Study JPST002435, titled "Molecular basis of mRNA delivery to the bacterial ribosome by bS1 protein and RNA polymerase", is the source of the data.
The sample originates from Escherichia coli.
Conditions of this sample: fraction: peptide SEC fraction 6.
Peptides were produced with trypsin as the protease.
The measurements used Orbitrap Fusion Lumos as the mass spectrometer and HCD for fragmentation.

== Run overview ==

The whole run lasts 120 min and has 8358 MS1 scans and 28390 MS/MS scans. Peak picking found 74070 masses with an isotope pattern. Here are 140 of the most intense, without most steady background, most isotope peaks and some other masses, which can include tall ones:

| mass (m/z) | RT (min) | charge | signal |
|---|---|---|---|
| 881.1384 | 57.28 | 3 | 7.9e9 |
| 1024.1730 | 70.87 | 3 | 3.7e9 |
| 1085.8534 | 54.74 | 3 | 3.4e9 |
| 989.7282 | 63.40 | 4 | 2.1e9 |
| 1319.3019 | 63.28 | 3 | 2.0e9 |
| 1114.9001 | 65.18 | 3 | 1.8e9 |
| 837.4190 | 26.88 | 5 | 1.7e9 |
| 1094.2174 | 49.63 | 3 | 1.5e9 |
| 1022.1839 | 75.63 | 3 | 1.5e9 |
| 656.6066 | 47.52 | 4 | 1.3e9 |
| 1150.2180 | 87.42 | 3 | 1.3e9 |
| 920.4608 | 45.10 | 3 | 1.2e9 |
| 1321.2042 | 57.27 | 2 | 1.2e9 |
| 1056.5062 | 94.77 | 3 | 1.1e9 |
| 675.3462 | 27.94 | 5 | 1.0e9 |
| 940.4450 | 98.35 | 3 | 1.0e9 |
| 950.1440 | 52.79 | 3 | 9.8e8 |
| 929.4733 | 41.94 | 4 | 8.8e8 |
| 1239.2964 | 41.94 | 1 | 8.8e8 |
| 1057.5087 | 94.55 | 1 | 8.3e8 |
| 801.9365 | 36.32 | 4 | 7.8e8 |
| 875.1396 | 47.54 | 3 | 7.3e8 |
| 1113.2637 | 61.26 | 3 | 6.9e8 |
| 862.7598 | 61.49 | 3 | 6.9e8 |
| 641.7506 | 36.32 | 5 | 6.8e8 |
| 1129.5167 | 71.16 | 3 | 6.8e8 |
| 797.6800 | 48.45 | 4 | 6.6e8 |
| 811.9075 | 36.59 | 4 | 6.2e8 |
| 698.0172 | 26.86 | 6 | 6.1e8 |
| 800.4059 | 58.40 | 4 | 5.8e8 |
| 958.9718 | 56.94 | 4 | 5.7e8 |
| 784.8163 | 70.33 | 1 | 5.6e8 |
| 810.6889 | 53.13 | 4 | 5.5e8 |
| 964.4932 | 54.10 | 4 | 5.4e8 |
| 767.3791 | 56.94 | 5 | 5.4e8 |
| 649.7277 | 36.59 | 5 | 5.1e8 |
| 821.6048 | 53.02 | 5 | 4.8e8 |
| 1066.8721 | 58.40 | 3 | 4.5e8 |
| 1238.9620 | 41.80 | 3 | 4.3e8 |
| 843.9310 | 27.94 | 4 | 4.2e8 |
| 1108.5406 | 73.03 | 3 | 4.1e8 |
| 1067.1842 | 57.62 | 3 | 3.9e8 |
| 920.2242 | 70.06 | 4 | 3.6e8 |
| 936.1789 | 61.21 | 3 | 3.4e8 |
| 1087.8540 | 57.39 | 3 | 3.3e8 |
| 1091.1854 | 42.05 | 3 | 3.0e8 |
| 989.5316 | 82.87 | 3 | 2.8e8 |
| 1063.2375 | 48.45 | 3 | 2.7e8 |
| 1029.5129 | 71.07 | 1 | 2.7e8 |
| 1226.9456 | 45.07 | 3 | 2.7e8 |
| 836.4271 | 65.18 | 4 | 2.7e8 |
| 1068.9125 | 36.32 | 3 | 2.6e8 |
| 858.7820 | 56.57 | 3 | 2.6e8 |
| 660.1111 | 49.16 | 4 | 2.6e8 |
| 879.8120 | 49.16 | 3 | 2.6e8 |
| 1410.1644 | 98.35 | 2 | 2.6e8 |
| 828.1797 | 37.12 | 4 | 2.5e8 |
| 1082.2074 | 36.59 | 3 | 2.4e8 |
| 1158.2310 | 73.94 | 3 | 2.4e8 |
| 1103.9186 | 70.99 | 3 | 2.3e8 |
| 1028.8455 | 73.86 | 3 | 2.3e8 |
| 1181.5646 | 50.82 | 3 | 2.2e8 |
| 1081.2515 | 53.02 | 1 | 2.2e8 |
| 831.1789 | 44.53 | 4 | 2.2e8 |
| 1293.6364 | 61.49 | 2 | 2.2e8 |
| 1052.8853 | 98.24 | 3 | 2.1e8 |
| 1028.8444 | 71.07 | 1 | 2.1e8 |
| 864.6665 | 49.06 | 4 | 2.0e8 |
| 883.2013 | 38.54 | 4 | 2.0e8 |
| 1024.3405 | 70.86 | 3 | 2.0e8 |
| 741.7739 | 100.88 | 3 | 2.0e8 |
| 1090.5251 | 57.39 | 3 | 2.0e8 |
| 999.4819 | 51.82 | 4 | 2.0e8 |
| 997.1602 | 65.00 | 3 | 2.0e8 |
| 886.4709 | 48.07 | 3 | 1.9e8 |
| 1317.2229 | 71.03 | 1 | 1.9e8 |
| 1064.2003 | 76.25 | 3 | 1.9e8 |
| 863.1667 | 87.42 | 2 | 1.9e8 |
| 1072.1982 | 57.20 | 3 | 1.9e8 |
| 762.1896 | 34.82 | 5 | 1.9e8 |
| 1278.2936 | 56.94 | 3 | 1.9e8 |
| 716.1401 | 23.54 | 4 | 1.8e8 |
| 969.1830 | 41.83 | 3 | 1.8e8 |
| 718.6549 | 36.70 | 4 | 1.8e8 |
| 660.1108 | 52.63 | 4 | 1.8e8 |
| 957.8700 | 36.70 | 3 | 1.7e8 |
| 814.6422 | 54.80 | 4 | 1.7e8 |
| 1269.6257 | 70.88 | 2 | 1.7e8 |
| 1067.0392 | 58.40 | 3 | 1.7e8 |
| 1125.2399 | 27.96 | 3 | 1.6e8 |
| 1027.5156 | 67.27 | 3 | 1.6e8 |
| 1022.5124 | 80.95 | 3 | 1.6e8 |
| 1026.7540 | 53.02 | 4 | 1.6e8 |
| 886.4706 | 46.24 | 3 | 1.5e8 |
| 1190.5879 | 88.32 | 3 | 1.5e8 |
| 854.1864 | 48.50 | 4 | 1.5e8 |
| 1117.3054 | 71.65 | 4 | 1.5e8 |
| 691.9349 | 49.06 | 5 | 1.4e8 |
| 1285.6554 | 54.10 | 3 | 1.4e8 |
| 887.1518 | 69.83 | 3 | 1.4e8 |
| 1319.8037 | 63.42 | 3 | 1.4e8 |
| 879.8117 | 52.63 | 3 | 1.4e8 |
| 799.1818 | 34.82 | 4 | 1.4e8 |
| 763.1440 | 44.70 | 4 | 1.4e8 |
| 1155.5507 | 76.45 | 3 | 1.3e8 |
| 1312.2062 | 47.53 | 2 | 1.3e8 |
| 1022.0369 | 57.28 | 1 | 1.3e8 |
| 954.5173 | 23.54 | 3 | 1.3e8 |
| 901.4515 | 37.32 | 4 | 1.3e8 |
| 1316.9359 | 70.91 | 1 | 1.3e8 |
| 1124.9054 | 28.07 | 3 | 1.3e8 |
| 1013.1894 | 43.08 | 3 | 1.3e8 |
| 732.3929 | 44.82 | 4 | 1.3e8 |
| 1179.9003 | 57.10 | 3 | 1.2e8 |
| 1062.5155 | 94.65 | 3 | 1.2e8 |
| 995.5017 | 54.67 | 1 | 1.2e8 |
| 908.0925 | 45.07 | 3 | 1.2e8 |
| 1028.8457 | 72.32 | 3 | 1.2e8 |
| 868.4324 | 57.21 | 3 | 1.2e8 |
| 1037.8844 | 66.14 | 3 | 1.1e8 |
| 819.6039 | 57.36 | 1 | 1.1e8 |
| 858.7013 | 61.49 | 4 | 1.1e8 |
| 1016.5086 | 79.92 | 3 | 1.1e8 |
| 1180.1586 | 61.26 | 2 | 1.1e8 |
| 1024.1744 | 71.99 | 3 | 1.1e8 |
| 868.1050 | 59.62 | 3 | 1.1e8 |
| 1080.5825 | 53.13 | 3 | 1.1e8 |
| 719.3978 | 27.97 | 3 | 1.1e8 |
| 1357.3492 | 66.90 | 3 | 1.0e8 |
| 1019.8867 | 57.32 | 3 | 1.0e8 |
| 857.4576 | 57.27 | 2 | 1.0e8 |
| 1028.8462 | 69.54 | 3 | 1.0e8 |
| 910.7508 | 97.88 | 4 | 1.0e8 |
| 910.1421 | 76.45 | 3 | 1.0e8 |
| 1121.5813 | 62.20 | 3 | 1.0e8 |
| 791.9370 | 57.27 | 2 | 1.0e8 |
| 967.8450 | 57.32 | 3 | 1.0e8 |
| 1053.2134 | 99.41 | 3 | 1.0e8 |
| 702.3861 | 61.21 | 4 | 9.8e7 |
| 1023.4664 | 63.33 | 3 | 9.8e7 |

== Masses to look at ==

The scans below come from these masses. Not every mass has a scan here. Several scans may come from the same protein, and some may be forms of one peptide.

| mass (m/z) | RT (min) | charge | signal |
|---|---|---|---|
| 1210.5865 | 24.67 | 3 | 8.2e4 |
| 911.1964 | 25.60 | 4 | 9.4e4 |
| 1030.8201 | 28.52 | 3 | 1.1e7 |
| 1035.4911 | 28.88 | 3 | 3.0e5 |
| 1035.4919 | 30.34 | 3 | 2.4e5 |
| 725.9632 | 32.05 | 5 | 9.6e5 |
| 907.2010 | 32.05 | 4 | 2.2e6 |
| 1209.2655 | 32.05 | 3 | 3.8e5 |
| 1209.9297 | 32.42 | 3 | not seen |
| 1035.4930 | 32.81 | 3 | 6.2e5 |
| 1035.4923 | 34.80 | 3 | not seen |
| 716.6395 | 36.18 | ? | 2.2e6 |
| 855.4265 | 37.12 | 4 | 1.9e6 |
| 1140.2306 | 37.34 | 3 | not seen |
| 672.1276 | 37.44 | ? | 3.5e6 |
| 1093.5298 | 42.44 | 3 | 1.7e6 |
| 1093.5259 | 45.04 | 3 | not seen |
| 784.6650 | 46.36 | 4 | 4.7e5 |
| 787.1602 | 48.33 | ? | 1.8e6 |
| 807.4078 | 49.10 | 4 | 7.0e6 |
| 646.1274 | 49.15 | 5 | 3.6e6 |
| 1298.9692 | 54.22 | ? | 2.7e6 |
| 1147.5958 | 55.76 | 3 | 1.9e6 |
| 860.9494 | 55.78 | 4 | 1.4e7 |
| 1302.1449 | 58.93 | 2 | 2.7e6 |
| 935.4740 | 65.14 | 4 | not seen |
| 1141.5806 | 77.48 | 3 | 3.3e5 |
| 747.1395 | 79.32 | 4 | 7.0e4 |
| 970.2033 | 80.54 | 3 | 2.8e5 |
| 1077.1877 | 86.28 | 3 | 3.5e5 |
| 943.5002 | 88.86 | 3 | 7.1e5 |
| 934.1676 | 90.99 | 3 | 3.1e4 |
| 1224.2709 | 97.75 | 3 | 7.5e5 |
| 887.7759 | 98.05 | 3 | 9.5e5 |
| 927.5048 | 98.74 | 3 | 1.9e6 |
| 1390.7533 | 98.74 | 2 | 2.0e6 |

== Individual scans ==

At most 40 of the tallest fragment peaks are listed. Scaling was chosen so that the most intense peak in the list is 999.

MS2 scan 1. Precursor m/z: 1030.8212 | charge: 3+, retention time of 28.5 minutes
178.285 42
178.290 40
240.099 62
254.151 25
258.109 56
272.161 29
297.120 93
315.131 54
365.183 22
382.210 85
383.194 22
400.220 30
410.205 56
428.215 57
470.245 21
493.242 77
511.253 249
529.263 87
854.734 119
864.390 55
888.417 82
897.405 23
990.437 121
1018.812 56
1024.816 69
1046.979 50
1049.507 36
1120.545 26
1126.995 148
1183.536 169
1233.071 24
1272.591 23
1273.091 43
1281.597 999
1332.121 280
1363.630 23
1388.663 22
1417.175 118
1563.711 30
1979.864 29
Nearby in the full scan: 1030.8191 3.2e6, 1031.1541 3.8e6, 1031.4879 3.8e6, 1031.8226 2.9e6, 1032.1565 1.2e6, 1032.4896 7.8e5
Plausible peptides:
  EQGLTPVLC[Carbamidomethyl]IGETEAENEAGKTEEVC[Carbamidomethyl]AR (almost certain, 99%)
Marked peaks: 1281.597 y23(2+), 1332.121 y24(2+), 511.253 b5-H2O, 1183.536 y21(2+), 1126.995 y20(2+), 990.437 y18(2+), 1417.175 y26(2+), 297.120 b3-H2O, 529.263 b5, 1024.816 parent-H2O(3+), 240.099 b2-H2O, 428.215 b4, 258.109 b2, 410.205 b4-H2O, 864.390 y7, 315.131 b3, 1046.979 y19(2+), 1273.091 y23-NH3(2+), 1049.507 y9, 1563.711 y14, 400.220 a4, 272.161 int GLT, 1979.864 y18, 1120.545 y10, 254.151 int GLT-H2O, 1233.071 y22(2+), 1363.630 y12, 897.405 y16(2+), 1272.591 y23-H2O(2+), 1388.663 y25(2+), 470.245 int PVLC[Carbamidomethyl]

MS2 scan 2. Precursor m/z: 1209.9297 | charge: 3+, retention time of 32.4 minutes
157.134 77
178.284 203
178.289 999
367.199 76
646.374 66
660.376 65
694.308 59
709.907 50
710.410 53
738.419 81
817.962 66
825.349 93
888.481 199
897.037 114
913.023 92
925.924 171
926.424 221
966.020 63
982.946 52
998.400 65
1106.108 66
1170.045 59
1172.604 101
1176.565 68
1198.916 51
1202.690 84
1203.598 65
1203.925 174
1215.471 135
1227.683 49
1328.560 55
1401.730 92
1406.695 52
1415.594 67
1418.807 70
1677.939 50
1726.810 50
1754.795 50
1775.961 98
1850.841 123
Plausible peptides:
  IIAVGHQHHLNVVGWNPGPALSVSM[Oxidation]GDMPDDGYK (about even, 55%)
Marked peaks: 888.481 b16(2+), 1203.925 parent-H2O(3+), 1775.961 b16, 825.349 y7, 738.419 b14(2+), 367.199 y3, 1418.807 b13, 1106.108 b21(2+), 660.376 b12(2+), 694.308 y6, 710.410 b13(2+) isotope, 709.907 b13(2+)

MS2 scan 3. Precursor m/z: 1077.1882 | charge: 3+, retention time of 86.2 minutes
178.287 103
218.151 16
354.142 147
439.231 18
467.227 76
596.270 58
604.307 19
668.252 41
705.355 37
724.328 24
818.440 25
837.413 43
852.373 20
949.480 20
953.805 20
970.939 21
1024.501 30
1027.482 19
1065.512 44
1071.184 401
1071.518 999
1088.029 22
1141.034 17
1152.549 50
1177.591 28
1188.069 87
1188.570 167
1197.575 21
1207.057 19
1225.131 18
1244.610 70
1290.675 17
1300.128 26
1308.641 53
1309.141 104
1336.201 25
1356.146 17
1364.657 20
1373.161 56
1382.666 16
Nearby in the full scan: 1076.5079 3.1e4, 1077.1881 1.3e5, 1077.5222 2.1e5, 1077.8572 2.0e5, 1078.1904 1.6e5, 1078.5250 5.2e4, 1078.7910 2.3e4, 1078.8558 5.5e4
Plausible peptides:
  FAGSNPAAFHAEDGSGYLFLVEMLTDLNSR (about even, 60%)
Marked peaks: 1071.518 parent-H2O(3+) isotope, 1071.184 parent-H2O(3+), 705.355 y6, 1177.591 y10, 818.440 y7, 949.480 y8, 604.307 y5, 1141.034 b22(2+), 1290.675 y11

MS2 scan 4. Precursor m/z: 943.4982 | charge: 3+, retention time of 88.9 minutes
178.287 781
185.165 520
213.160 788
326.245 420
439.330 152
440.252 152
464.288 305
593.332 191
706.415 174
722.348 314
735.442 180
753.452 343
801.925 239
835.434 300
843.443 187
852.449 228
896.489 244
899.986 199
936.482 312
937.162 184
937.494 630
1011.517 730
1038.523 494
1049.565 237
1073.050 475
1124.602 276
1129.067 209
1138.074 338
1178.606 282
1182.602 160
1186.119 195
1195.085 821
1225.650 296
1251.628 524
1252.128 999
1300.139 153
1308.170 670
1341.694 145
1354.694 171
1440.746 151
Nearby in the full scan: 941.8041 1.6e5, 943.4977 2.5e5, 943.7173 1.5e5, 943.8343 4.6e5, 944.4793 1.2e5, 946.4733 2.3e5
Plausible peptides:
  SLGSLPVVPLSM[Oxidation]ENPIELTLTEW[Dioxidation]VR (less likely, 35%)
Marked peaks: 937.494 parent-H2O(3+), 1038.523 y17(2+), 753.452 b8, 722.348 y5, 936.482 y7, 835.434 y6, 1178.606 y9, 1049.565 y8, 1186.119 y20(2+), 735.442 b8-H2O, 440.252 b5-H2O, 1440.746 b14

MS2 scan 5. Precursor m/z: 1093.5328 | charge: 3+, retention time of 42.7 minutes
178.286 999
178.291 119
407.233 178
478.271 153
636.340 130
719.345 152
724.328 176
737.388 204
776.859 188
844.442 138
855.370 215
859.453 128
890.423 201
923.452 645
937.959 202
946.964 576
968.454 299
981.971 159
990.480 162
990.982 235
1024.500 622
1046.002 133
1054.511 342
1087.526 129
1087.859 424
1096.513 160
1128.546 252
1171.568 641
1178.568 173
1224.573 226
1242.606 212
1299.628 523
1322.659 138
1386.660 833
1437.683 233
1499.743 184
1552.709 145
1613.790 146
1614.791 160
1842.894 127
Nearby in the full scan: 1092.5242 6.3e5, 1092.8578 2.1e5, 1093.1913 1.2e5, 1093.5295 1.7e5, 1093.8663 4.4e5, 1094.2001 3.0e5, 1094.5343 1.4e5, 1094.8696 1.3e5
Plausible peptides:
  EAEGSHIMLGAQNVDLNLSGAFTGETSAAM[Oxidation]LK (almost certain, 98%)
Marked peaks: 1386.660 y14, 923.452 y9, 1171.568 y11, 1024.500 y10, 946.964 b18(2+), 1299.628 y13, 1087.859 parent-NH3(3+), 1054.511 b21(2+), 968.454 b9, 990.982 b19(2+) isotope, 1437.683 b14, 1224.573 b12, 855.370 b8, 1242.606 y12, 737.388 y7, 937.959 b18-H2O(2+), 890.423 b17(2+), 776.859 b15(2+), 1499.743 y15, 407.233 y3, 724.328 b7, 1178.568 b23(2+), 990.480 b19(2+), 1614.791 y16 isotope, 1096.513 b11, 981.971 b19-NH3(2+), 478.271 y4, 719.345 b14(2+), 1613.790 y16, 1552.709 b15, 1322.659 y14-CH4SO, 1046.002 b21-NH3(2+), 636.340 y6, 1087.526 parent-H2O(3+), 859.453 y9-CH4SO

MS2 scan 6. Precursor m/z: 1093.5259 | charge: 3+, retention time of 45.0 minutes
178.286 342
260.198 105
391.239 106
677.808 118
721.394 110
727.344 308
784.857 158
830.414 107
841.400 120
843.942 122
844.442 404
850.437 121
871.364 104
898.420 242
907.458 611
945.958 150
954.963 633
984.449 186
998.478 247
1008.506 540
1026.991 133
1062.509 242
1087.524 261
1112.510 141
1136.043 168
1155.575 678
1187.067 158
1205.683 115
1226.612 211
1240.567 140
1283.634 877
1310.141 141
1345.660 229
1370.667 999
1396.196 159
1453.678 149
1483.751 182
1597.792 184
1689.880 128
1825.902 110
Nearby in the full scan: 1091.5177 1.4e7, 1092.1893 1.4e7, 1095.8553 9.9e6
Plausible peptides:
  EAEGSHIM[Oxidation]LGAQNVDLNLSGAFTGETSAAMLK (highly likely, 90%)
Marked peaks: 1370.667 y14, 1283.634 y13, 1155.575 y11, 954.963 b18(2+), 907.458 y9, 1008.506 y10, 727.344 b14(2+), 1087.524 parent-H2O(3+), 998.478 b19(2+), 898.420 b17(2+), 1062.509 b21(2+), 1226.612 y12, 984.449 b9, 1597.792 y16, 1483.751 y15, 1136.043 b22(2+), 784.857 b15(2+), 945.958 b18-H2O(2+), 1453.678 b14, 1112.510 b11, 1240.567 b12, 1026.991 b20(2+), 850.437 y8, 841.400 b16(2+), 677.808 b13(2+), 1825.902 y18, 721.394 y7, 391.239 y3, 260.198 y2, 871.364 b8

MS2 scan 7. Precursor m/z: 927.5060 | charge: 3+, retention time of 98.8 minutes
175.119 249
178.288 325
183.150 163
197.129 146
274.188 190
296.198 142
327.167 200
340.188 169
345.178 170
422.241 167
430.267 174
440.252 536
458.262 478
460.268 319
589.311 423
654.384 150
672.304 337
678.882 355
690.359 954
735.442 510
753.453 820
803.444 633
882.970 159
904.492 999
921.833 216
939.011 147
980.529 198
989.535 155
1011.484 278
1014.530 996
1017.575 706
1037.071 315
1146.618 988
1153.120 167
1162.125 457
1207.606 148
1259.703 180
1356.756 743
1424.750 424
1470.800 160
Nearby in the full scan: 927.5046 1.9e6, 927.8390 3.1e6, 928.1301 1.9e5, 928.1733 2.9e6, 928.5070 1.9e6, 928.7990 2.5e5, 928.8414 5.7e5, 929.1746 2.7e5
Plausible peptides:
  SLGSLPVVPLSMENPIELTLTEWVR (almost certain, 99%)
Marked peaks: 904.492 y7, 1014.530 y17(2+), 1146.618 y9, 690.359 y5, 753.453 b8, 1356.756 y11, 1017.575 y8, 803.444 y6, 440.252 b5-H2O, 735.442 b8-H2O, 458.262 b5, 1162.125 y20(2+), 1424.750 b14, 589.311 y4, 678.882 y11(2+), 672.304 int PLSMEN, 460.268 y3, 175.119 y1, 921.833 parent-NH3(3+), 327.167 b4-H2O, 274.188 y2, 1259.703 y10, 430.267 a5, 345.178 b4, 340.188 int PIE, 1153.120 y20-H2O(2+), 1470.800 y12, 654.384 b7, 197.129 int PV, 296.198 int PVV

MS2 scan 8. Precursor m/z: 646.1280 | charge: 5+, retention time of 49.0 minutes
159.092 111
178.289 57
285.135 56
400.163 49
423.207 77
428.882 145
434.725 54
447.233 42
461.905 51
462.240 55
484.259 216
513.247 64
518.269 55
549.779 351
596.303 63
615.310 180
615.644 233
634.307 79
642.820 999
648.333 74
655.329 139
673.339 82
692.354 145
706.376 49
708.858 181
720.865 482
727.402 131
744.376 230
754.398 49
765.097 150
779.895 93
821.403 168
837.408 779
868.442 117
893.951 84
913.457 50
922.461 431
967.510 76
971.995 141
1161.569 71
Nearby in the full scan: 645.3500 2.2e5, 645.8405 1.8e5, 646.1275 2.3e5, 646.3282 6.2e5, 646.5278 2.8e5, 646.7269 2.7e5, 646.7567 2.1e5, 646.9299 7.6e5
Plausible peptides:
  FHDIPNTAAHAVAAAADLGVWMVNVHASGGAR (almost certain, 99%)
Marked peaks: 642.820 y12(2+), 837.408 b17(2+), 720.865 y14(2+), 922.461 b19(2+), 549.779 y11(2+), 615.644 b19(3+) isotope, 744.376 b15(2+), 484.259 y10(2+), 708.858 b14(2+), 615.310 b19(3+), 428.882 y12(3+), 692.354 y13(2+), 971.995 b20(2+), 655.329 y7, 868.442 y9, 159.092 immonium W, 779.895 b16(2+), 893.951 b18(2+), 673.339 b13(2+), 634.307 y12-NH3(2+), 967.510 y10, 648.333 b20(3+), 513.247 b4, 596.303 b18(3+), 285.135 b2, 518.269 y6, 462.240 y13(3+) isotope, 434.725 y9(2+), 461.905 y13(3+), 913.457 b19-H2O(2+), 754.398 y8, 400.163 b3, 447.233 y5

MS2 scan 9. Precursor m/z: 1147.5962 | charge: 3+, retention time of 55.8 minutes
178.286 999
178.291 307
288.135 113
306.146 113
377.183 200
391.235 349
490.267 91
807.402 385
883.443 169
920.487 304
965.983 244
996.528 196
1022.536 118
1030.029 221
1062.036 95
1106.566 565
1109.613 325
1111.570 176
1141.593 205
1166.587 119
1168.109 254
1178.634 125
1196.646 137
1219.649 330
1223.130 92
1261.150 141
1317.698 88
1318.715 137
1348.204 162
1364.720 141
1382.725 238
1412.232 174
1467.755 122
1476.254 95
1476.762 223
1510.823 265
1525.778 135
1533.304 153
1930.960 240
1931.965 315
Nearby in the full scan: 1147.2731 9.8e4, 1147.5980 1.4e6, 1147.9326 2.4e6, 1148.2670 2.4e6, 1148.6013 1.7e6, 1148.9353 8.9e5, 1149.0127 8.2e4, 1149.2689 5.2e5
Plausible peptides:
  ASFALQGAHLLSWKPAGEEEVLWLSNNTPFK (almost certain, 99%)
Marked peaks: 1106.566 y9, 807.402 y7, 391.235 y3, 1219.649 y10, 1109.613 b11, 1931.965 y17 isotope, 920.487 y8, 1510.823 b14, 1168.109 b22(2+), 965.983 y17(2+), 1930.960 y17, 1382.725 b13, 1476.762 y26(2+) isotope, 1030.029 y18(2+), 1141.593 parent-H2O(3+), 377.183 b4, 996.528 b10, 1111.570 b21(2+), 1412.232 y25(2+), 883.443 b9, 1348.204 y23(2+), 1261.150 b23(2+), 1364.720 b13-H2O, 1318.715 y11, 1196.646 b12, 1525.778 b28(2+), 1178.634 b12-H2O, 1467.755 y26-NH3(2+), 1166.587 y20(2+), 288.135 b3-H2O, 306.146 b3, 1062.036 b20(2+), 1476.254 y26(2+), 1223.130 y21(2+), 490.267 b5, 1317.698 b24(2+)

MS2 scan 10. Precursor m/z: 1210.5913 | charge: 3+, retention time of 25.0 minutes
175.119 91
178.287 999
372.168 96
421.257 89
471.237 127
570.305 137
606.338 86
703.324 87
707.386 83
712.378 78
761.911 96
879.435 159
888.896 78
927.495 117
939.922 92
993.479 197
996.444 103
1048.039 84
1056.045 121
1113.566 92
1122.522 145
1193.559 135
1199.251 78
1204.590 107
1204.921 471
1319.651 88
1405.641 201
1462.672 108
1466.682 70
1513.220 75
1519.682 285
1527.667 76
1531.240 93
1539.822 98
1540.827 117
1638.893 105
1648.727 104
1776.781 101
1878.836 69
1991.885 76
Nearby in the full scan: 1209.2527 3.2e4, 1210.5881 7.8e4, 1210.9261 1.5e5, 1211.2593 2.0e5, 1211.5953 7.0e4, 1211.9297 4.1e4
Plausible peptides:
  GWQVVKPGTVATDTVVNTGAEGGPDAENGDTGQFVR (almost certain, 99%)
Marked peaks: 1204.921 parent-NH3(3+), 1519.682 y15, 1405.641 y13, 993.479 y9, 879.435 y8, 1122.522 y10, 570.305 b5, 1193.559 y11, 471.237 b4, 1056.045 b21(2+), 927.495 b18(2+), 1540.827 b15 isotope, 1462.672 y14, 1204.590 parent-H2O(3+), 1638.893 b16, 1648.727 y16, 996.444 y20(2+), 1776.781 y18, 1539.822 b15, 372.168 b3, 175.119 y1, 421.257 y3, 703.324 y13(2+), 606.338 y5, 707.386 y6, 888.896 y18(2+), 1991.885 y20, 1466.682 y30(2+)

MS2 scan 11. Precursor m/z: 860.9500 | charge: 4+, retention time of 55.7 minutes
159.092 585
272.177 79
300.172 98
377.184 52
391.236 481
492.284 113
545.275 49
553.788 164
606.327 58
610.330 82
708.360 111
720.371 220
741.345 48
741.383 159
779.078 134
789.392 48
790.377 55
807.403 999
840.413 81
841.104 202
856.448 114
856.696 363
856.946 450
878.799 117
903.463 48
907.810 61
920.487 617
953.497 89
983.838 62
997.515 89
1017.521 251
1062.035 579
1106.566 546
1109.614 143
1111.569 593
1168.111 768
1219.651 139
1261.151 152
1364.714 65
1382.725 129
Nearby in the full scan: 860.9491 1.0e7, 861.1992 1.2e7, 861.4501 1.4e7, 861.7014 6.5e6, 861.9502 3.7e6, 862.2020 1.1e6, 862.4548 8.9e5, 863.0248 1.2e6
Same neutral mass as scan 9, in a different charge state and at about the same time. Recurring here: scan 9's b21(2+), b22(2+), b23(2+), y3, y7, y8, y9 and y10.
Plausible peptides:
  ASFALQGAHLLSWKPAGEEEVLWLSNNTPFK (highly likely, 90%)
Marked peaks: 807.403 y7, 1168.111 b22(2+), 920.487 y8, 1111.569 b21(2+), 159.092 immonium W, 1062.035 b20(2+), 1106.566 y9, 391.236 y3, 856.946 parent-NH3(4+) isotope, 856.696 parent-NH3(4+), 1017.521 b28(3+), 720.371 y6, 841.104 b23(3+), 553.788 y9(2+), 741.383 b21(3+), 1261.151 b23(2+), 1109.614 b11, 1219.651 y10, 779.078 b22(3+), 1382.725 b13, 878.799 b24(3+), 856.448 parent-H2O(4+), 492.284 y4, 708.360 b20(3+), 300.172 int LW, 997.515 b19(2+), 610.330 y10(2+), 272.177 int LW-CO, 1364.714 b13-H2O, 983.838 b27(3+), 907.810 b25(3+), 606.327 y5, 790.377 y7-NH3, 377.184 b4, 545.275 y9-NH3(2+), 789.392 y7-H2O, 903.463 y8-NH3

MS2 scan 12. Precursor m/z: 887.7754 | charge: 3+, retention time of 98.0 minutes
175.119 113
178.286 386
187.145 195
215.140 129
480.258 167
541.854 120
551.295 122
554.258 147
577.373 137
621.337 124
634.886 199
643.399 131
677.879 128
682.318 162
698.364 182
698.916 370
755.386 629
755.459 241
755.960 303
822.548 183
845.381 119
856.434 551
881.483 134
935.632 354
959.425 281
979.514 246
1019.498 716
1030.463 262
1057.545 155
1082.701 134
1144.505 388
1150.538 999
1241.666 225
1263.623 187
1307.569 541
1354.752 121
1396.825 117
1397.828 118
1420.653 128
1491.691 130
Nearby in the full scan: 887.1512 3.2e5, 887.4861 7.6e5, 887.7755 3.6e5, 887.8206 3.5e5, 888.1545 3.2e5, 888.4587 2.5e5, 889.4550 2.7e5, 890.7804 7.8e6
Plausible peptides:
  TLATELADELLAIYNANYQSEYR (almost certain, 99%)
Marked peaks: 1307.569 y10, 1144.505 y9, 959.425 y7, 1030.463 y8, 1241.666 b12, 187.145 a2, 682.318 y5, 1057.545 b10, 554.258 y4, 1491.691 y12, 215.140 b2, 1420.653 y11, 1354.752 b13, 845.381 y6, 175.119 y1
Further peaks fit a co-eluting peptide: ILGLKPTVIFADQIMYTGFAYAAR [z=3] - 480.258 y4, 551.295 y5, 698.364 y6, 755.386 y7, 822.548 b8, 856.434 y8, 935.632 b9, 1019.498 y9, 1082.701 b10, 1150.538 y10, 1263.623 y11, 1396.825 b13

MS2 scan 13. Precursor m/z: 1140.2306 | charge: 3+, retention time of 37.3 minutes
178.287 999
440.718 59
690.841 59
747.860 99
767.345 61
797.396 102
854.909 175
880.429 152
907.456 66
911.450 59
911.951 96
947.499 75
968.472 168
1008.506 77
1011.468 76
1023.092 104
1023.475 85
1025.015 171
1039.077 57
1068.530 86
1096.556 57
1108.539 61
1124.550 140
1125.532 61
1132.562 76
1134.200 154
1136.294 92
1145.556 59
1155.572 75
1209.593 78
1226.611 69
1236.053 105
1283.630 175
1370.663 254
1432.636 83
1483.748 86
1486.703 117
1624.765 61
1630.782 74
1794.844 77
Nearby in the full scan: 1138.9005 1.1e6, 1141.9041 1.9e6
Relative to scan 6, the neutral mass is about 140.11 Da heavier. The peaks in common include that scan's y9, y10, y11, y12, y13, y14 and y15. Shifted by that mass, divided by the ion's charge: that scan's b8 to 1011.468 (b9 here), b9 to 1124.550 (b10 here), b13(2+) to 747.860 (b14(2+) here), b14(2+) to 797.396 (b15(2+) here), b15(2+) to 854.909 (b16(2+) here).
Plausible peptides:
  REAEGSHIMLGAQNVDLNLSGAFTGETSAAMLK (almost certain, 99%)
Marked peaks: 1370.663 y14, 1283.630 y13, 854.909 b16(2+), 1025.015 b19(2+), 968.472 b18(2+), 880.429 b8, 1124.550 b10, 797.396 b15(2+), 747.860 b14(2+), 911.951 b17(2+) isotope, 1068.530 b20(2+), 1483.748 y15, 1209.593 y12-NH3, 1008.506 y10, 1132.562 b22(2+), 1011.468 b9, 1155.572 y11, 1226.611 y12, 907.456 y9, 767.345 b7, 690.841 b13(2+), 911.450 b17(2+), 440.718 b8(2+), 1096.556 a10
Further peaks fit a co-eluting peptide: RYPEVNASIDGDDVVYHNYFDVSMAVSTPR [z=3] - 947.499 y9, 1145.556 b10, 1432.636 b13, 1486.703 y13, 1630.782 b15

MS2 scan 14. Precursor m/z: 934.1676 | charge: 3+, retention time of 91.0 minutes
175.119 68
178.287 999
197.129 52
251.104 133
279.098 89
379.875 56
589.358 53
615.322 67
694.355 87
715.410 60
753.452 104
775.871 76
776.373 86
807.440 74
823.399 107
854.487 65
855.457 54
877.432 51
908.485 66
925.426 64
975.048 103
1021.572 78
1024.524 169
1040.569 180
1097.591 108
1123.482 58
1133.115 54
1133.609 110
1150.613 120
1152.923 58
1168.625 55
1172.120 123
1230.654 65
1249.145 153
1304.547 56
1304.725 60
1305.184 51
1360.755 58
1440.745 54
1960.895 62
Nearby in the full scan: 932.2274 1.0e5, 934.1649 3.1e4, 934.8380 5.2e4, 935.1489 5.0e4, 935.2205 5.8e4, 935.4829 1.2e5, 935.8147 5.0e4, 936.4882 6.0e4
Plausible peptides:
  SLGSLPVVPLSM[Oxidation]ENPIELTLTEW[Trp->Kynurenin]VR (less likely, 35%)
Marked peaks: 1024.524 y17(2+), 1172.120 y20(2+), 1150.613 y9, 753.452 b8, 694.355 y5, 1021.572 y8, 807.440 y6, 175.119 y1, 908.485 y7, 1360.755 y11, 1440.745 b14

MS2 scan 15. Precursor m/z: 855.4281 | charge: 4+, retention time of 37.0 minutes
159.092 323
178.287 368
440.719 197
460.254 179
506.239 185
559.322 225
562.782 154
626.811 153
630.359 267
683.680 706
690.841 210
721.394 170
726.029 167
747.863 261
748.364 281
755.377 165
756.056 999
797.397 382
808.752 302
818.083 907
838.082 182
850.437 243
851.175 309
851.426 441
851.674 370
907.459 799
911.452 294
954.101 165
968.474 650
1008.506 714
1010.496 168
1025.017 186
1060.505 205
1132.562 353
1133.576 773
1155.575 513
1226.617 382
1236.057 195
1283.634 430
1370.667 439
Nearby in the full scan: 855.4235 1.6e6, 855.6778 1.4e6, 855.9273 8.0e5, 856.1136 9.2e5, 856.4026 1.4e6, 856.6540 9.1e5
The same neutral mass as scan 13, in a different charge state and at about the same time. Recurring here: scan 13's b19(2+), b22(2+), y9, y10, y11, y12, y13 and y14.
Plausible peptides:
  REAEGSHIMLGAQNVDLNLSGAFTGETSAAMLK (almost certain, 99%)
Marked peaks: 907.459 y9, 1008.506 y10, 683.680 b19(3+), 968.474 b18(2+), 1155.575 y11, 851.426 parent-NH3(4+) isotope, 1370.667 y14, 1283.634 y13, 797.397 b15(2+), 1226.617 y12, 851.674 parent-NH3(4+) 2nd isotope, 1132.562 b22(2+), 851.175 parent-NH3(4+), 911.452 b17(2+), 748.364 b14(2+) isotope, 747.863 b14(2+), 850.437 y8, 690.841 b13(2+), 440.719 b8(2+), 1025.017 b19(2+), 506.239 b9(2+), 838.082 b24(3+), 721.394 y7, 755.377 b22(3+), 562.782 b10(2+), 626.811 b12(2+)

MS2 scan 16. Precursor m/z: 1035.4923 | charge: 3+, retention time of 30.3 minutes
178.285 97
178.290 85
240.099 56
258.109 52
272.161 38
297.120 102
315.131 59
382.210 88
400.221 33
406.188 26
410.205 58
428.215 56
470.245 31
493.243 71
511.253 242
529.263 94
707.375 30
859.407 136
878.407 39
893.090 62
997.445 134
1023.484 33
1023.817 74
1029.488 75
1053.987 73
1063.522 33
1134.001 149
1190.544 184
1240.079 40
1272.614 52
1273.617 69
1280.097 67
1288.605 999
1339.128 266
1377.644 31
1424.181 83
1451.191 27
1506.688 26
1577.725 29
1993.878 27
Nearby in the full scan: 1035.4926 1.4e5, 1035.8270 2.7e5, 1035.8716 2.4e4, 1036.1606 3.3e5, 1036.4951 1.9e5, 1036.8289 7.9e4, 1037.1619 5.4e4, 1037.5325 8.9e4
Plausible peptides:
  EQGLTPVLC[Carbamidomethyl]IGETEAENEAGKTEE[Methyl]VC[Carbamidomethyl]AR (about even, 45%)
  EQGLTPVLC[Carbamidomethyl]IGETEAENEAGKTE[Methyl]EVC[Carbamidomethyl]AR (about even, 45%)
These differ only in where the modification sits.
Marked peaks (best match): 1288.605 y23(2+), 1339.128 y24(2+), 511.253 b5-H2O, 1190.544 y21(2+), 1134.001 y20(2+), 997.445 y18(2+), 297.120 b3-H2O, 529.263 b5, 1424.181 y26(2+), 1029.488 parent-H2O(3+), 1053.987 y19(2+), 1280.097 y23-NH3(2+), 315.131 b3, 410.205 b4-H2O, 428.215 b4, 240.099 b2-H2O, 258.109 b2, 1240.079 y22(2+), 878.407 y7, 272.161 int GLT, 1063.522 y9, 400.221 a4, 1377.644 y12, 470.245 int PVLC[Carbamidomethyl], 707.375 b7-H2O, 1577.725 y14, 1993.878 y18, 1506.688 y13, 406.188 y3

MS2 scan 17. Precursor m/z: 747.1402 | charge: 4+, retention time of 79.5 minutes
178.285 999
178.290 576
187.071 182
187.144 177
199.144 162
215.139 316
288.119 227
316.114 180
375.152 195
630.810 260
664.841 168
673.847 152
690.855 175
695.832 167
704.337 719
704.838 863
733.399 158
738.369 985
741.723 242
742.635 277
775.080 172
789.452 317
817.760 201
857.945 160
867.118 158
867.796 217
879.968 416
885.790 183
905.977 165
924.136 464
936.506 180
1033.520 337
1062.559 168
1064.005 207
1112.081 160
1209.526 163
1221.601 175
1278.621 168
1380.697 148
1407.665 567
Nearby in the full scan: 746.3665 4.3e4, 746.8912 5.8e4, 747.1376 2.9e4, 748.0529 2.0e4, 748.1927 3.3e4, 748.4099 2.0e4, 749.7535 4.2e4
Plausible peptides: unidentified

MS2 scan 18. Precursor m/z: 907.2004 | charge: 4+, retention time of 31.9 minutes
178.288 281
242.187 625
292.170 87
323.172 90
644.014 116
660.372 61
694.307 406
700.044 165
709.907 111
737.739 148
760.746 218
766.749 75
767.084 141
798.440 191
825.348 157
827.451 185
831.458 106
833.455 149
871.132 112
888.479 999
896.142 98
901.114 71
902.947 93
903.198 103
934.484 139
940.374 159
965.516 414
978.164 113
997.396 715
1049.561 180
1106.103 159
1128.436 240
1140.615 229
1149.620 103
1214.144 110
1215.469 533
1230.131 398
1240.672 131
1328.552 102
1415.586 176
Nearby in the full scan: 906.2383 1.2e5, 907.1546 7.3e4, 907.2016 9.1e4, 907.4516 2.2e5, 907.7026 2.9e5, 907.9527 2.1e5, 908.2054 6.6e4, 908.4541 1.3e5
Plausible peptides:
  IIAVGHQHHLNVVGWNPGPALSISMGDMPDDGYK (highly likely, 90%)
Marked peaks: 888.479 b16(2+), 997.396 y9, 1215.469 y11, 965.516 b18(2+), 694.307 y6, 1128.436 y10, 1140.615 b22-H2O(2+), 1049.561 b20(2+), 1415.586 y13, 700.044 b20(3+), 940.374 y8, 1106.103 b21(2+), 825.348 y7, 833.455 b24(3+), 737.739 b21(3+), 767.084 b22(3+) isotope, 934.484 b27(3+), 1240.672 b24-H2O(2+), 644.014 b18(3+), 978.164 b28(3+), 709.907 b13(2+), 831.458 b15(2+), 903.198 parent-NH3(4+) isotope, 1149.620 b22(2+), 1328.552 y12, 896.142 b26(3+), 902.947 parent-NH3(4+), 323.172 int PGPA, 766.749 b22(3+), 660.372 b12(2+)

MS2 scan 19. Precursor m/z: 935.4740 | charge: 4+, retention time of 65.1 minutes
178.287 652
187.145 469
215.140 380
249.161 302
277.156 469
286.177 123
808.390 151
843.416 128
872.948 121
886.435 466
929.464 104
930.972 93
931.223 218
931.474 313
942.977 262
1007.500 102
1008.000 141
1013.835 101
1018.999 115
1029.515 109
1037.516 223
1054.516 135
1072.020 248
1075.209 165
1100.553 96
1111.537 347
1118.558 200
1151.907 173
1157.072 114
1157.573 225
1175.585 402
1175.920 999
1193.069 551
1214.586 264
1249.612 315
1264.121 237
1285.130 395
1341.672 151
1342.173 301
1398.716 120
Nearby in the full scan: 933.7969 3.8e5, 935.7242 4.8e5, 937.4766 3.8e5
Plausible peptides:
  TLATELADELLAIYNANYQSEYRVEHEDIAKR (highly likely, 90%)
Marked peaks: 1175.920 y30(3+) isotope, 1193.069 y19(2+), 187.145 a2, 277.156 int IY, 1175.585 y30(3+), 1285.130 y21(2+), 215.140 b2, 1111.537 y18(2+), 1249.612 y20(2+), 931.474 parent-NH3(4+) isotope, 249.161 int IY-CO, 1342.173 y22(2+) isotope, 1037.516 y26(3+), 931.223 parent-NH3(4+), 1151.907 y29(3+), 1075.209 y27(3+), 1341.672 y22(2+), 1054.516 y17(2+), 286.177 b3, 1398.716 y11-NH3, 1018.999 y16(2+), 1013.835 y25(3+), 930.972 parent-H2O(4+)

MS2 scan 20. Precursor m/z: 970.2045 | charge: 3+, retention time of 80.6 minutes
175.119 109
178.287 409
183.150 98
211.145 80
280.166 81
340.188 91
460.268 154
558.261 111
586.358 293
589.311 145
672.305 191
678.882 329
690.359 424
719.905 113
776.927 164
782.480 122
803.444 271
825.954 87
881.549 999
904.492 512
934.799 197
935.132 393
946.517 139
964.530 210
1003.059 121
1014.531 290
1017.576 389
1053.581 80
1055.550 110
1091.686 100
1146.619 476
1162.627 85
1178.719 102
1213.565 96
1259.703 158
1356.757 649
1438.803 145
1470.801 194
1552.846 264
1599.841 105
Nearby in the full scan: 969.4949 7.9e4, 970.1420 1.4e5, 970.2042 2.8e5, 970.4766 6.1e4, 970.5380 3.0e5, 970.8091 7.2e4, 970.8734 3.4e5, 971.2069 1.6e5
Against scan 7, the neutral mass is about 128.10 Da heavier. Shared peaks include that scan's y7, y8, y9, y10, y11, y11(2+), y12 and y17(2+). Shifted by that mass: that scan's b5 to 586.358 (b6 here), b7 to 782.480 (b8 here), b8 to 881.549 (b9 here), b14 to 1552.846 (b15 here).
Plausible peptides:
  KSLGSLPVVPLSMENPIELTLTEWVR (almost certain, 99%)
Marked peaks: 881.549 b9, 1356.757 y11, 904.492 y7, 1146.619 y9, 690.359 y5, 1017.576 y8, 678.882 y11(2+), 586.358 b6, 1014.531 y17(2+), 803.444 y6, 1552.846 b15, 964.530 parent-NH3(3+), 1470.801 y12, 672.305 int PLSMEN, 776.927 b15(2+), 1259.703 y10, 460.268 y3, 589.311 y4, 1438.803 b14, 946.517 b18(2+), 782.480 b8, 1003.059 b19(2+), 719.905 b14(2+), 558.261 int PLSME, 1055.550 y18-NH3(2+), 175.119 y1, 1599.841 y13, 1178.719 b12, 1091.686 b11, 183.150 int LP-CO, 340.188 int PIE, 211.145 int LP, 1053.581 b20(2+)

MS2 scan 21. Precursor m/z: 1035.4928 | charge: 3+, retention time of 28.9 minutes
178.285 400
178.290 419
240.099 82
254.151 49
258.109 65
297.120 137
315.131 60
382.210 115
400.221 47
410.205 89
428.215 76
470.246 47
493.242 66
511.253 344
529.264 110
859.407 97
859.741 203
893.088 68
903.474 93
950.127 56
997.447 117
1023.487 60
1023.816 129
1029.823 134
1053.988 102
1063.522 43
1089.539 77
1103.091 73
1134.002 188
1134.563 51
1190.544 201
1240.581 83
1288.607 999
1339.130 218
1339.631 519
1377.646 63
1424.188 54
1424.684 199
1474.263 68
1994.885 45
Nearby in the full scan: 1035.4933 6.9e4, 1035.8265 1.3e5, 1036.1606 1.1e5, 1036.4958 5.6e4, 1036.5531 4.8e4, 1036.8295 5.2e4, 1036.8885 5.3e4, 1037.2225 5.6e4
Plausible peptides:
  EQGLTPVLC[Carbamidomethyl]IGETEAENEAGKTEEVC[Propionamide]AR (less likely, 35%)
Marked peaks: 1288.607 y23(2+), 1339.631 y24(2+) isotope, 511.253 b5-H2O, 1339.130 y24(2+), 1190.544 y21(2+), 1134.002 y20(2+), 297.120 b3-H2O, 1029.823 parent-NH3(3+), 997.447 y18(2+), 529.264 b5, 1053.988 y19(2+), 410.205 b4-H2O, 240.099 b2-H2O, 428.215 b4, 258.109 b2, 1377.646 y12, 315.131 b3, 1424.188 y26(2+), 1134.563 y10, 470.246 int PVLC[Carbamidomethyl], 400.221 a4, 1063.522 y9

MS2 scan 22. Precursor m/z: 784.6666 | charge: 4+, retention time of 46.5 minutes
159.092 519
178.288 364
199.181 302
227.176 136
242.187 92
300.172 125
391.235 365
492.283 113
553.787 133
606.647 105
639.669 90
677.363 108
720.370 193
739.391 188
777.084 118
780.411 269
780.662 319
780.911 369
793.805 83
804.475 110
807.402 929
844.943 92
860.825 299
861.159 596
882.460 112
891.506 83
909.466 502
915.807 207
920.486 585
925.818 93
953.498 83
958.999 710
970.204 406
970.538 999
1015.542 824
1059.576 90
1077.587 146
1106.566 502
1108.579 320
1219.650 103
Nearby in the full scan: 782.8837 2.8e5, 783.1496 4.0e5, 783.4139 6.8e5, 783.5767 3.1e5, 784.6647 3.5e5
Relative to scan 9, this peptide measures about 305.13 Da lighter. Shared peaks include scan 9's y3, y7, y8, y9 and y10. Moved by the same mass, divided by the ion's charge: that scan's b11 to 804.475 (b8 here), b12 to 891.506 (b9 here), b13 to 1077.587 (b10 here), b20(2+) to 909.466 (b17(2+) here), b21(2+) to 958.999 (b18(2+) here).
Plausible peptides:
  ALQGAHLLSWKPAGEEEVLWLSNNTPFK (highly likely, 90%)
Marked peaks: 807.402 y7, 1015.542 b19(2+), 958.999 b18(2+), 920.486 y8, 159.092 immonium W, 1106.566 y9, 909.466 b17(2+), 391.235 y3, 1108.579 b20(2+), 199.181 int LL-CO, 915.807 b25(3+), 720.370 y6, 739.391 b20(3+), 1077.587 b10, 227.176 int LL, 553.787 y9(2+), 300.172 int LW, 777.084 b21(3+), 492.283 y4, 804.475 b8, 677.363 b19(3+), 606.647 b17(3+), 1219.650 y10, 844.943 b16(2+), 1059.576 b10-H2O, 639.669 b18(3+), 891.506 b9

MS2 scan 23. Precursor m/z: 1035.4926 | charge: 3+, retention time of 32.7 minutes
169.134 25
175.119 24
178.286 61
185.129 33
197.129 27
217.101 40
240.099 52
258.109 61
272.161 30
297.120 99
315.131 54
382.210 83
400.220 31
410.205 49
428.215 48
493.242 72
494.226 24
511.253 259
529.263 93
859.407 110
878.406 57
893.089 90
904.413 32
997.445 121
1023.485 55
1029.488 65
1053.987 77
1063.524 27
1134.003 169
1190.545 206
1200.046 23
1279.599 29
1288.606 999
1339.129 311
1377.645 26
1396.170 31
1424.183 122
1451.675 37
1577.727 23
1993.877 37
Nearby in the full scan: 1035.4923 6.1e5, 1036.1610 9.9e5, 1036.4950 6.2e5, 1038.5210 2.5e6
Plausible peptides:
  EQGLTPVLC[Carbamidomethyl]IGETEAENEAGKTE[Methyl]EVC[Carbamidomethyl]AR (about even, 45%)
  EQGLTPVLC[Carbamidomethyl]IGETEAENEAGKTEE[Methyl]VC[Carbamidomethyl]AR (about even, 45%)
These differ only in where the modification sits.
Marked peaks (best match): 1288.606 y23(2+), 1339.129 y24(2+), 511.253 b5-H2O, 1190.545 y21(2+), 1134.003 y20(2+), 1424.183 y26(2+), 997.445 y18(2+), 297.120 b3-H2O, 529.263 b5, 1053.987 y19(2+), 1029.488 parent-H2O(3+), 258.109 b2, 878.406 y7, 315.131 b3, 240.099 b2-H2O, 410.205 b4-H2O, 428.215 b4, 1993.877 y18, 904.413 y16(2+), 400.220 a4, 272.161 int GLT, 1279.599 y23-H2O(2+), 197.129 int PV, 1063.524 y9, 1377.645 y12, 169.134 int PV-CO, 175.119 y1, 1577.727 y14

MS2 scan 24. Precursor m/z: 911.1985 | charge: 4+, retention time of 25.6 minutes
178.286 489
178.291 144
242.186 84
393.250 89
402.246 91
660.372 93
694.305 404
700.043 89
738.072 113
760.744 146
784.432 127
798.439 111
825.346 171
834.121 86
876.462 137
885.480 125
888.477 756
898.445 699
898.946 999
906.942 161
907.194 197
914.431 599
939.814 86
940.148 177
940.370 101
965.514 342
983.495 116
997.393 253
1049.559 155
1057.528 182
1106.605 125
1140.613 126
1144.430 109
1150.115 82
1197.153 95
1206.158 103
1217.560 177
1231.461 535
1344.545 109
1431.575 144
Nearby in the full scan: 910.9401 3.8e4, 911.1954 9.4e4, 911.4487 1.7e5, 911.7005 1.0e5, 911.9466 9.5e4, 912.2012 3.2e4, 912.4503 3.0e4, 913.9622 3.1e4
Compared with scan 18, the neutral mass is about 15.99 Da heavier. Recurring here: that scan's b16(2+), b18(2+), b20(2+), b20(3+), y6, y7, y8 and y9. Moved by the same mass, divided by the ion's charge: scan 18's b27(3+) to 939.814, b28(3+) to 983.495, y10 to 1144.430, y11 to 1231.461, y12 to 1344.545.
Plausible peptides:
  IIAVGHQHHLNVVGWNPGPALSISM[Oxidation]GDMPDDGYK (highly likely, 90%)
Marked peaks: 888.477 b16(2+), 1231.461 y11, 694.305 y6, 965.514 b18(2+), 997.393 y9, 907.194 parent-NH3(4+) isotope, 940.148 b27(3+) isotope, 825.346 y7, 906.942 parent-NH3(4+), 1049.559 b20(2+), 1431.575 y13, 1140.613 b22-H2O(2+), 983.495 b28(3+), 1144.430 y10, 1344.545 y12, 1206.158 b23(2+), 940.370 y8, 1197.153 b23-H2O(2+), 660.372 b12(2+), 700.043 b20(3+), 939.814 b27(3+)

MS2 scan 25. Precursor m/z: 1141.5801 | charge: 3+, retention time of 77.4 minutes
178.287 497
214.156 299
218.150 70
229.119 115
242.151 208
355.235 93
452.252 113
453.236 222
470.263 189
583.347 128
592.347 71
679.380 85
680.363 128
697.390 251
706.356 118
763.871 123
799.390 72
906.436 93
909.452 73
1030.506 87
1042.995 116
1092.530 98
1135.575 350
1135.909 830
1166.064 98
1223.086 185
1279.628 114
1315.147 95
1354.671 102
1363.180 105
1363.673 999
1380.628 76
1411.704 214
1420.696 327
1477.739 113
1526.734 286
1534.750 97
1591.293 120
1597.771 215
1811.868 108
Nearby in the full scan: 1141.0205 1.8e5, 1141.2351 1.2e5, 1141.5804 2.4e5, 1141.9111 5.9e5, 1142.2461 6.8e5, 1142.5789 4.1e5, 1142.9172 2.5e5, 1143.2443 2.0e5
Plausible peptides:
  QILDLNPALNFVC[Carbamidomethyl]IDVAN[Deamidated]GYSEHFVQFVAK (almost certain, 99%)
Marked peaks: 1363.673 y24(2+), 1135.909 parent-NH3(3+), 1135.575 parent-H2O(3+), 1420.696 y25(2+), 214.156 a2, 1526.734 y13, 697.390 b6, 453.236 b4-NH3, 1597.771 y14, 1411.704 y12, 242.151 b2, 470.263 b4, 1223.086 y21(2+), 680.363 b6-NH3, 583.347 b5, 763.871 y13(2+), 1591.293 y28(2+), 706.356 y12(2+), 1042.995 y18(2+), 229.119 int LD, 1279.628 y22(2+), 452.252 b4-H2O, 1811.868 y16, 1092.530 y19(2+), 1166.064 y20(2+), 1534.750 y27(2+), 1315.147 y23(2+), 906.436 y16(2+), 355.235 b3, 679.380 b6-H2O, 799.390 y14(2+), 592.347 y5, 218.150 y2

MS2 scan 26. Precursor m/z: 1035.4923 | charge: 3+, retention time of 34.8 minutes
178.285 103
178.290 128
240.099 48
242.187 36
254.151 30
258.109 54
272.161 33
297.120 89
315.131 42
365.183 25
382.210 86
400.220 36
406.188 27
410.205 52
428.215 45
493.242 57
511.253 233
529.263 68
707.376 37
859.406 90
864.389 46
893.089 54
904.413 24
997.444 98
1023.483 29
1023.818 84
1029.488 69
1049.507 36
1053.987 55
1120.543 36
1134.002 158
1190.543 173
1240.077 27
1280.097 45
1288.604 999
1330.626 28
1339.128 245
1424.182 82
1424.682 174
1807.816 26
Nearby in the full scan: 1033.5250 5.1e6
Plausible peptides:
  EQGLTPVLC[Carbamidomethyl]IGETEAENE[Methyl]AGKTEEVC[Carbamidomethyl]AR (less likely, 30%)
  EQGLTPVLC[Carbamidomethyl]IGETE[Methyl]AENEAGKTEEVC[Carbamidomethyl]AR (less likely, 30%)
  EQGLTPVLC[Carbamidomethyl]IGETEAE[Methyl]NEAGKTEEVC[Carbamidomethyl]AR (less likely, 30%)
These differ only in where the modification sits.
Marked peaks (best match): 1288.604 y23(2+), 1339.128 y24(2+), 511.253 b5-H2O, 1424.682 y26(2+) isotope, 1190.543 y21(2+), 1134.002 y20(2+), 997.444 y18(2+), 297.120 b3-H2O, 1424.182 y26(2+), 1029.488 parent-H2O(3+), 529.263 b5, 1053.987 y19(2+), 258.109 b2, 410.205 b4-H2O, 240.099 b2-H2O, 864.389 y7, 428.215 b4, 1280.097 y23-NH3(2+), 315.131 b3, 707.376 b7-H2O, 400.220 a4, 1049.507 y9, 1120.543 y10, 272.161 int GLT, 254.151 int GLT-H2O, 1330.626 y24-NH3(2+), 1240.077 y22(2+), 406.188 y3, 1807.816 y16, 904.413 y16(2+)

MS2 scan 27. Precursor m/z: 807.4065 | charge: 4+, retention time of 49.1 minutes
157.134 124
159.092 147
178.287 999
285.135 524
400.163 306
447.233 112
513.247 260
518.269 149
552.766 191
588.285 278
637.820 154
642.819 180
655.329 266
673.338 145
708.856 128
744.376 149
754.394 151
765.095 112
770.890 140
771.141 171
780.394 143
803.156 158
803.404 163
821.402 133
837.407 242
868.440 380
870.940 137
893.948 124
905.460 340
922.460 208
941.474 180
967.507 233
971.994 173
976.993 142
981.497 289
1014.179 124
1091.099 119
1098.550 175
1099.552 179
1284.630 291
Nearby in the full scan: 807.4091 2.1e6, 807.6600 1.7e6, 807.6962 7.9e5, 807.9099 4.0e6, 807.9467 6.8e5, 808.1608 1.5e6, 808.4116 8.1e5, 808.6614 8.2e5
Same neutral mass as scan 8, at another charge and at about the same time. Recurring here: scan 8's b20(2+), y5, y6, y7, y8, y9, y10 and y12(2+).
Plausible peptides:
  FHDIPNTAAHAVAAAADLGVWMVNVHASGGAR (almost certain, 99%)
Marked peaks: 285.135 b2, 868.440 y9, 905.460 y28(3+), 400.163 b3, 1284.630 y12, 981.497 y30(3+), 588.285 b11(2+), 655.329 y7, 513.247 b4, 837.407 b17(2+), 967.507 y10, 922.460 b19(2+), 552.766 b10(2+), 642.819 y12(2+), 941.474 y19(2+), 1099.552 y11 isotope, 1098.550 y11, 971.994 b20(2+), 803.404 parent-NH3(4+) isotope, 803.156 parent-NH3(4+), 637.820 b12(2+), 754.394 y8, 744.376 b15(2+), 518.269 y6, 159.092 immonium W, 673.338 b13(2+), 976.993 y20(2+), 770.890 b16-H2O(2+), 708.856 b14(2+), 893.948 b18(2+), 447.233 y5

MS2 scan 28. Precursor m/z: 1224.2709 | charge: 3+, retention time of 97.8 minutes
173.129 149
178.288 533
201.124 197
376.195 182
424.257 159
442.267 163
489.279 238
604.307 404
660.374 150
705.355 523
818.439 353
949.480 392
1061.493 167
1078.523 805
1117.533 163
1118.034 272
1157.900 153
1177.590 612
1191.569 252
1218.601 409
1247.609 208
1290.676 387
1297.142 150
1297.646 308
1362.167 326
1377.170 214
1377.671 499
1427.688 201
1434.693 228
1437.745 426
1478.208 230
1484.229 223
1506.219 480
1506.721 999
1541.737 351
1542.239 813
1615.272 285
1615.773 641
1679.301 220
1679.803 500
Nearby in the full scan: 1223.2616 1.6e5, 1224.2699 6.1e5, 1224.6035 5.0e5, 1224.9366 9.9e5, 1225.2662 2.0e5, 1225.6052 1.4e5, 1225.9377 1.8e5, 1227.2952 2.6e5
Plausible peptides:
  SLIGAFAGSNPAAFHAEDGSGYLFLVEMLTDLNSR (highly likely, 90%)
Marked peaks: 1506.721 y28(2+) isotope, 1542.239 y29(2+) isotope, 1078.523 y9, 1615.773 y30(2+) isotope, 1177.590 y10, 705.355 y6, 1679.803 y32(2+) isotope, 1377.671 y25(2+) isotope, 1506.219 y28(2+), 1437.745 y12, 1218.601 parent-NH3(3+), 604.307 y5, 949.480 y8, 1290.676 y11, 818.439 y7, 1541.737 y29(2+), 1297.646 b26(2+) isotope, 1615.272 y30(2+), 1118.034 b23(2+) isotope, 489.279 y4, 1679.301 y32(2+), 1377.170 y25(2+), 1247.609 b25(2+), 201.124 b2, 376.195 y3, 1061.493 y9-NH3, 1117.533 b23(2+), 442.267 b5, 424.257 b5-H2O, 1297.142 b26(2+), 660.374 b7, 173.129 a2

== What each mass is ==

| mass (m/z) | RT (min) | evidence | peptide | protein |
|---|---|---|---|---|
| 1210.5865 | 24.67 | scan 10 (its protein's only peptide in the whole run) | GWQVVKPGTVATDTVVNTGAEGGPDAENGDTGQFVR | flu (rests on one peptide) |
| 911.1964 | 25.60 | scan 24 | IIAVGHQHHLNVVGWNPGPALSISM[Oxidation]GDMPDDGYK | yeaD |
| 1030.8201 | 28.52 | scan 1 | EQGLTPVLC[Carbamidomethyl]IGETEAENEAGKTEEVC[Carbamidomethyl]AR | tpiA |
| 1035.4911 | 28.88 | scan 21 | EQGLTPVLC[Carbamidomethyl]IGETEAENEAGKTEEVC[Propionamide]AR (only a guess) | tpiA, if the peptide is right |
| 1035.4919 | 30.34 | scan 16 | EQGLTPVLC[Carbamidomethyl]IGETEAENEAGKTEE[Methyl]VC[Carbamidomethyl]AR (site uncertain) | tpiA |
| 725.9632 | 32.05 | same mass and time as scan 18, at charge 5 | IIAVGHQHHLNVVGWNPGPALSISMGDMPDDGYK | yeaD |
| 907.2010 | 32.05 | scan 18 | IIAVGHQHHLNVVGWNPGPALSISMGDMPDDGYK | yeaD |
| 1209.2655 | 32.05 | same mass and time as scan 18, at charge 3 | IIAVGHQHHLNVVGWNPGPALSISMGDMPDDGYK | yeaD |
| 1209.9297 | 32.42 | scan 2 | IIAVGHQHHLNVVGWNPGPALSVSM[Oxidation]GDMPDDGYK (uncertain) | a variant or close relative of yeaD, if the peptide is right |
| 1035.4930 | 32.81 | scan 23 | EQGLTPVLC[Carbamidomethyl]IGETEAENEAGKTE[Methyl]EVC[Carbamidomethyl]AR (site uncertain) | tpiA |
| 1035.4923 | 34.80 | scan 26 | EQGLTPVLC[Carbamidomethyl]IGETEAENE[Methyl]AGKTEEVC[Carbamidomethyl]AR (site uncertain) | tpiA |
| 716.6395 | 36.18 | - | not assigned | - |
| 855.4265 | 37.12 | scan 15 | REAEGSHIMLGAQNVDLNLSGAFTGETSAAMLK | tpiA |
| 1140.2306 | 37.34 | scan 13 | REAEGSHIMLGAQNVDLNLSGAFTGETSAAMLK | tpiA |
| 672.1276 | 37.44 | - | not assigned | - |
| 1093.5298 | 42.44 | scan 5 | EAEGSHIMLGAQNVDLNLSGAFTGETSAAM[Oxidation]LK | tpiA |
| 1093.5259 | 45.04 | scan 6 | EAEGSHIM[Oxidation]LGAQNVDLNLSGAFTGETSAAMLK | tpiA |
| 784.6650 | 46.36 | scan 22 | ALQGAHLLSWKPAGEEEVLWLSNNTPFK | yeaD |
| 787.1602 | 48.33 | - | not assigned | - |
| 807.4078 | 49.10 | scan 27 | FHDIPNTAAHAVAAAADLGVWMVNVHASGGAR | pyrF |
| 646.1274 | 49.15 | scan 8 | FHDIPNTAAHAVAAAADLGVWMVNVHASGGAR | pyrF |
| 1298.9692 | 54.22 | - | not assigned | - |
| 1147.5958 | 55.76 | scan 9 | ASFALQGAHLLSWKPAGEEEVLWLSNNTPFK | yeaD |
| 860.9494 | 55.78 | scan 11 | ASFALQGAHLLSWKPAGEEEVLWLSNNTPFK | yeaD |
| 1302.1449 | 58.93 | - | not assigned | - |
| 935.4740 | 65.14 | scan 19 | TLATELADELLAIYNANYQSEYRVEHEDIAKR | pepN |
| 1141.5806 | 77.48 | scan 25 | QILDLNPALNFVC[Carbamidomethyl]IDVAN[Deamidated]GYSEHFVQFVAK | guaC |
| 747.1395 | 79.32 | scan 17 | not assigned | - |
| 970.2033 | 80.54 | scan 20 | KSLGSLPVVPLSMENPIELTLTEWVR | rdgC |
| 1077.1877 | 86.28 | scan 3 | FAGSNPAAFHAEDGSGYLFLVEMLTDLNSR (uncertain) | pepN, if the peptide is right |
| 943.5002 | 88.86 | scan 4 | SLGSLPVVPLSM[Oxidation]ENPIELTLTEW[Dioxidation]VR (only a guess) | rdgC, if the peptide is right |
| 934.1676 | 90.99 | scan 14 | SLGSLPVVPLSM[Oxidation]ENPIELTLTEW[Trp->Kynurenin]VR (only a guess) | rdgC, if the peptide is right |
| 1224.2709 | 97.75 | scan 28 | SLIGAFAGSNPAAFHAEDGSGYLFLVEMLTDLNSR | pepN |
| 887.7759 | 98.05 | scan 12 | TLATELADELLAIYNANYQSEYR | pepN |
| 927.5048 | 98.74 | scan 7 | SLGSLPVVPLSMENPIELTLTEWVR | rdgC |
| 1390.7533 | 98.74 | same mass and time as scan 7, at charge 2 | SLGSLPVVPLSMENPIELTLTEWVR | rdgC |

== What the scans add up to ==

- Scans 1, 5, 6, 13, 15, 16, 23 and 26: 3 peptides of Triosephosphate isomerase (tpiA, P0A860). These scans cover residues 52-84 and 118-145 of its 255 residues. Scan 21 may belong here too.
- Scans 7 and 20: 2 peptides of Recombination-associated protein RdgC (rdgC, P36767). These scans cover residues 156-181 of its 303 residues. Scans 4 and 14 may belong here too.
- Scans 9, 11, 18, 22 and 24: 3 peptides of Putative glucose-6-phosphate 1-epimerase (yeaD, P39173). These scans cover residues 38-68 and 228-261 of its 294 residues. Scan 2 may belong here too.
- Scans 12, 19 and 28: 3 peptides of Aminopeptidase N (pepN, P04825). These scans cover residues 647-678 and 784-818 of its 870 residues. Scan 3 may belong here too.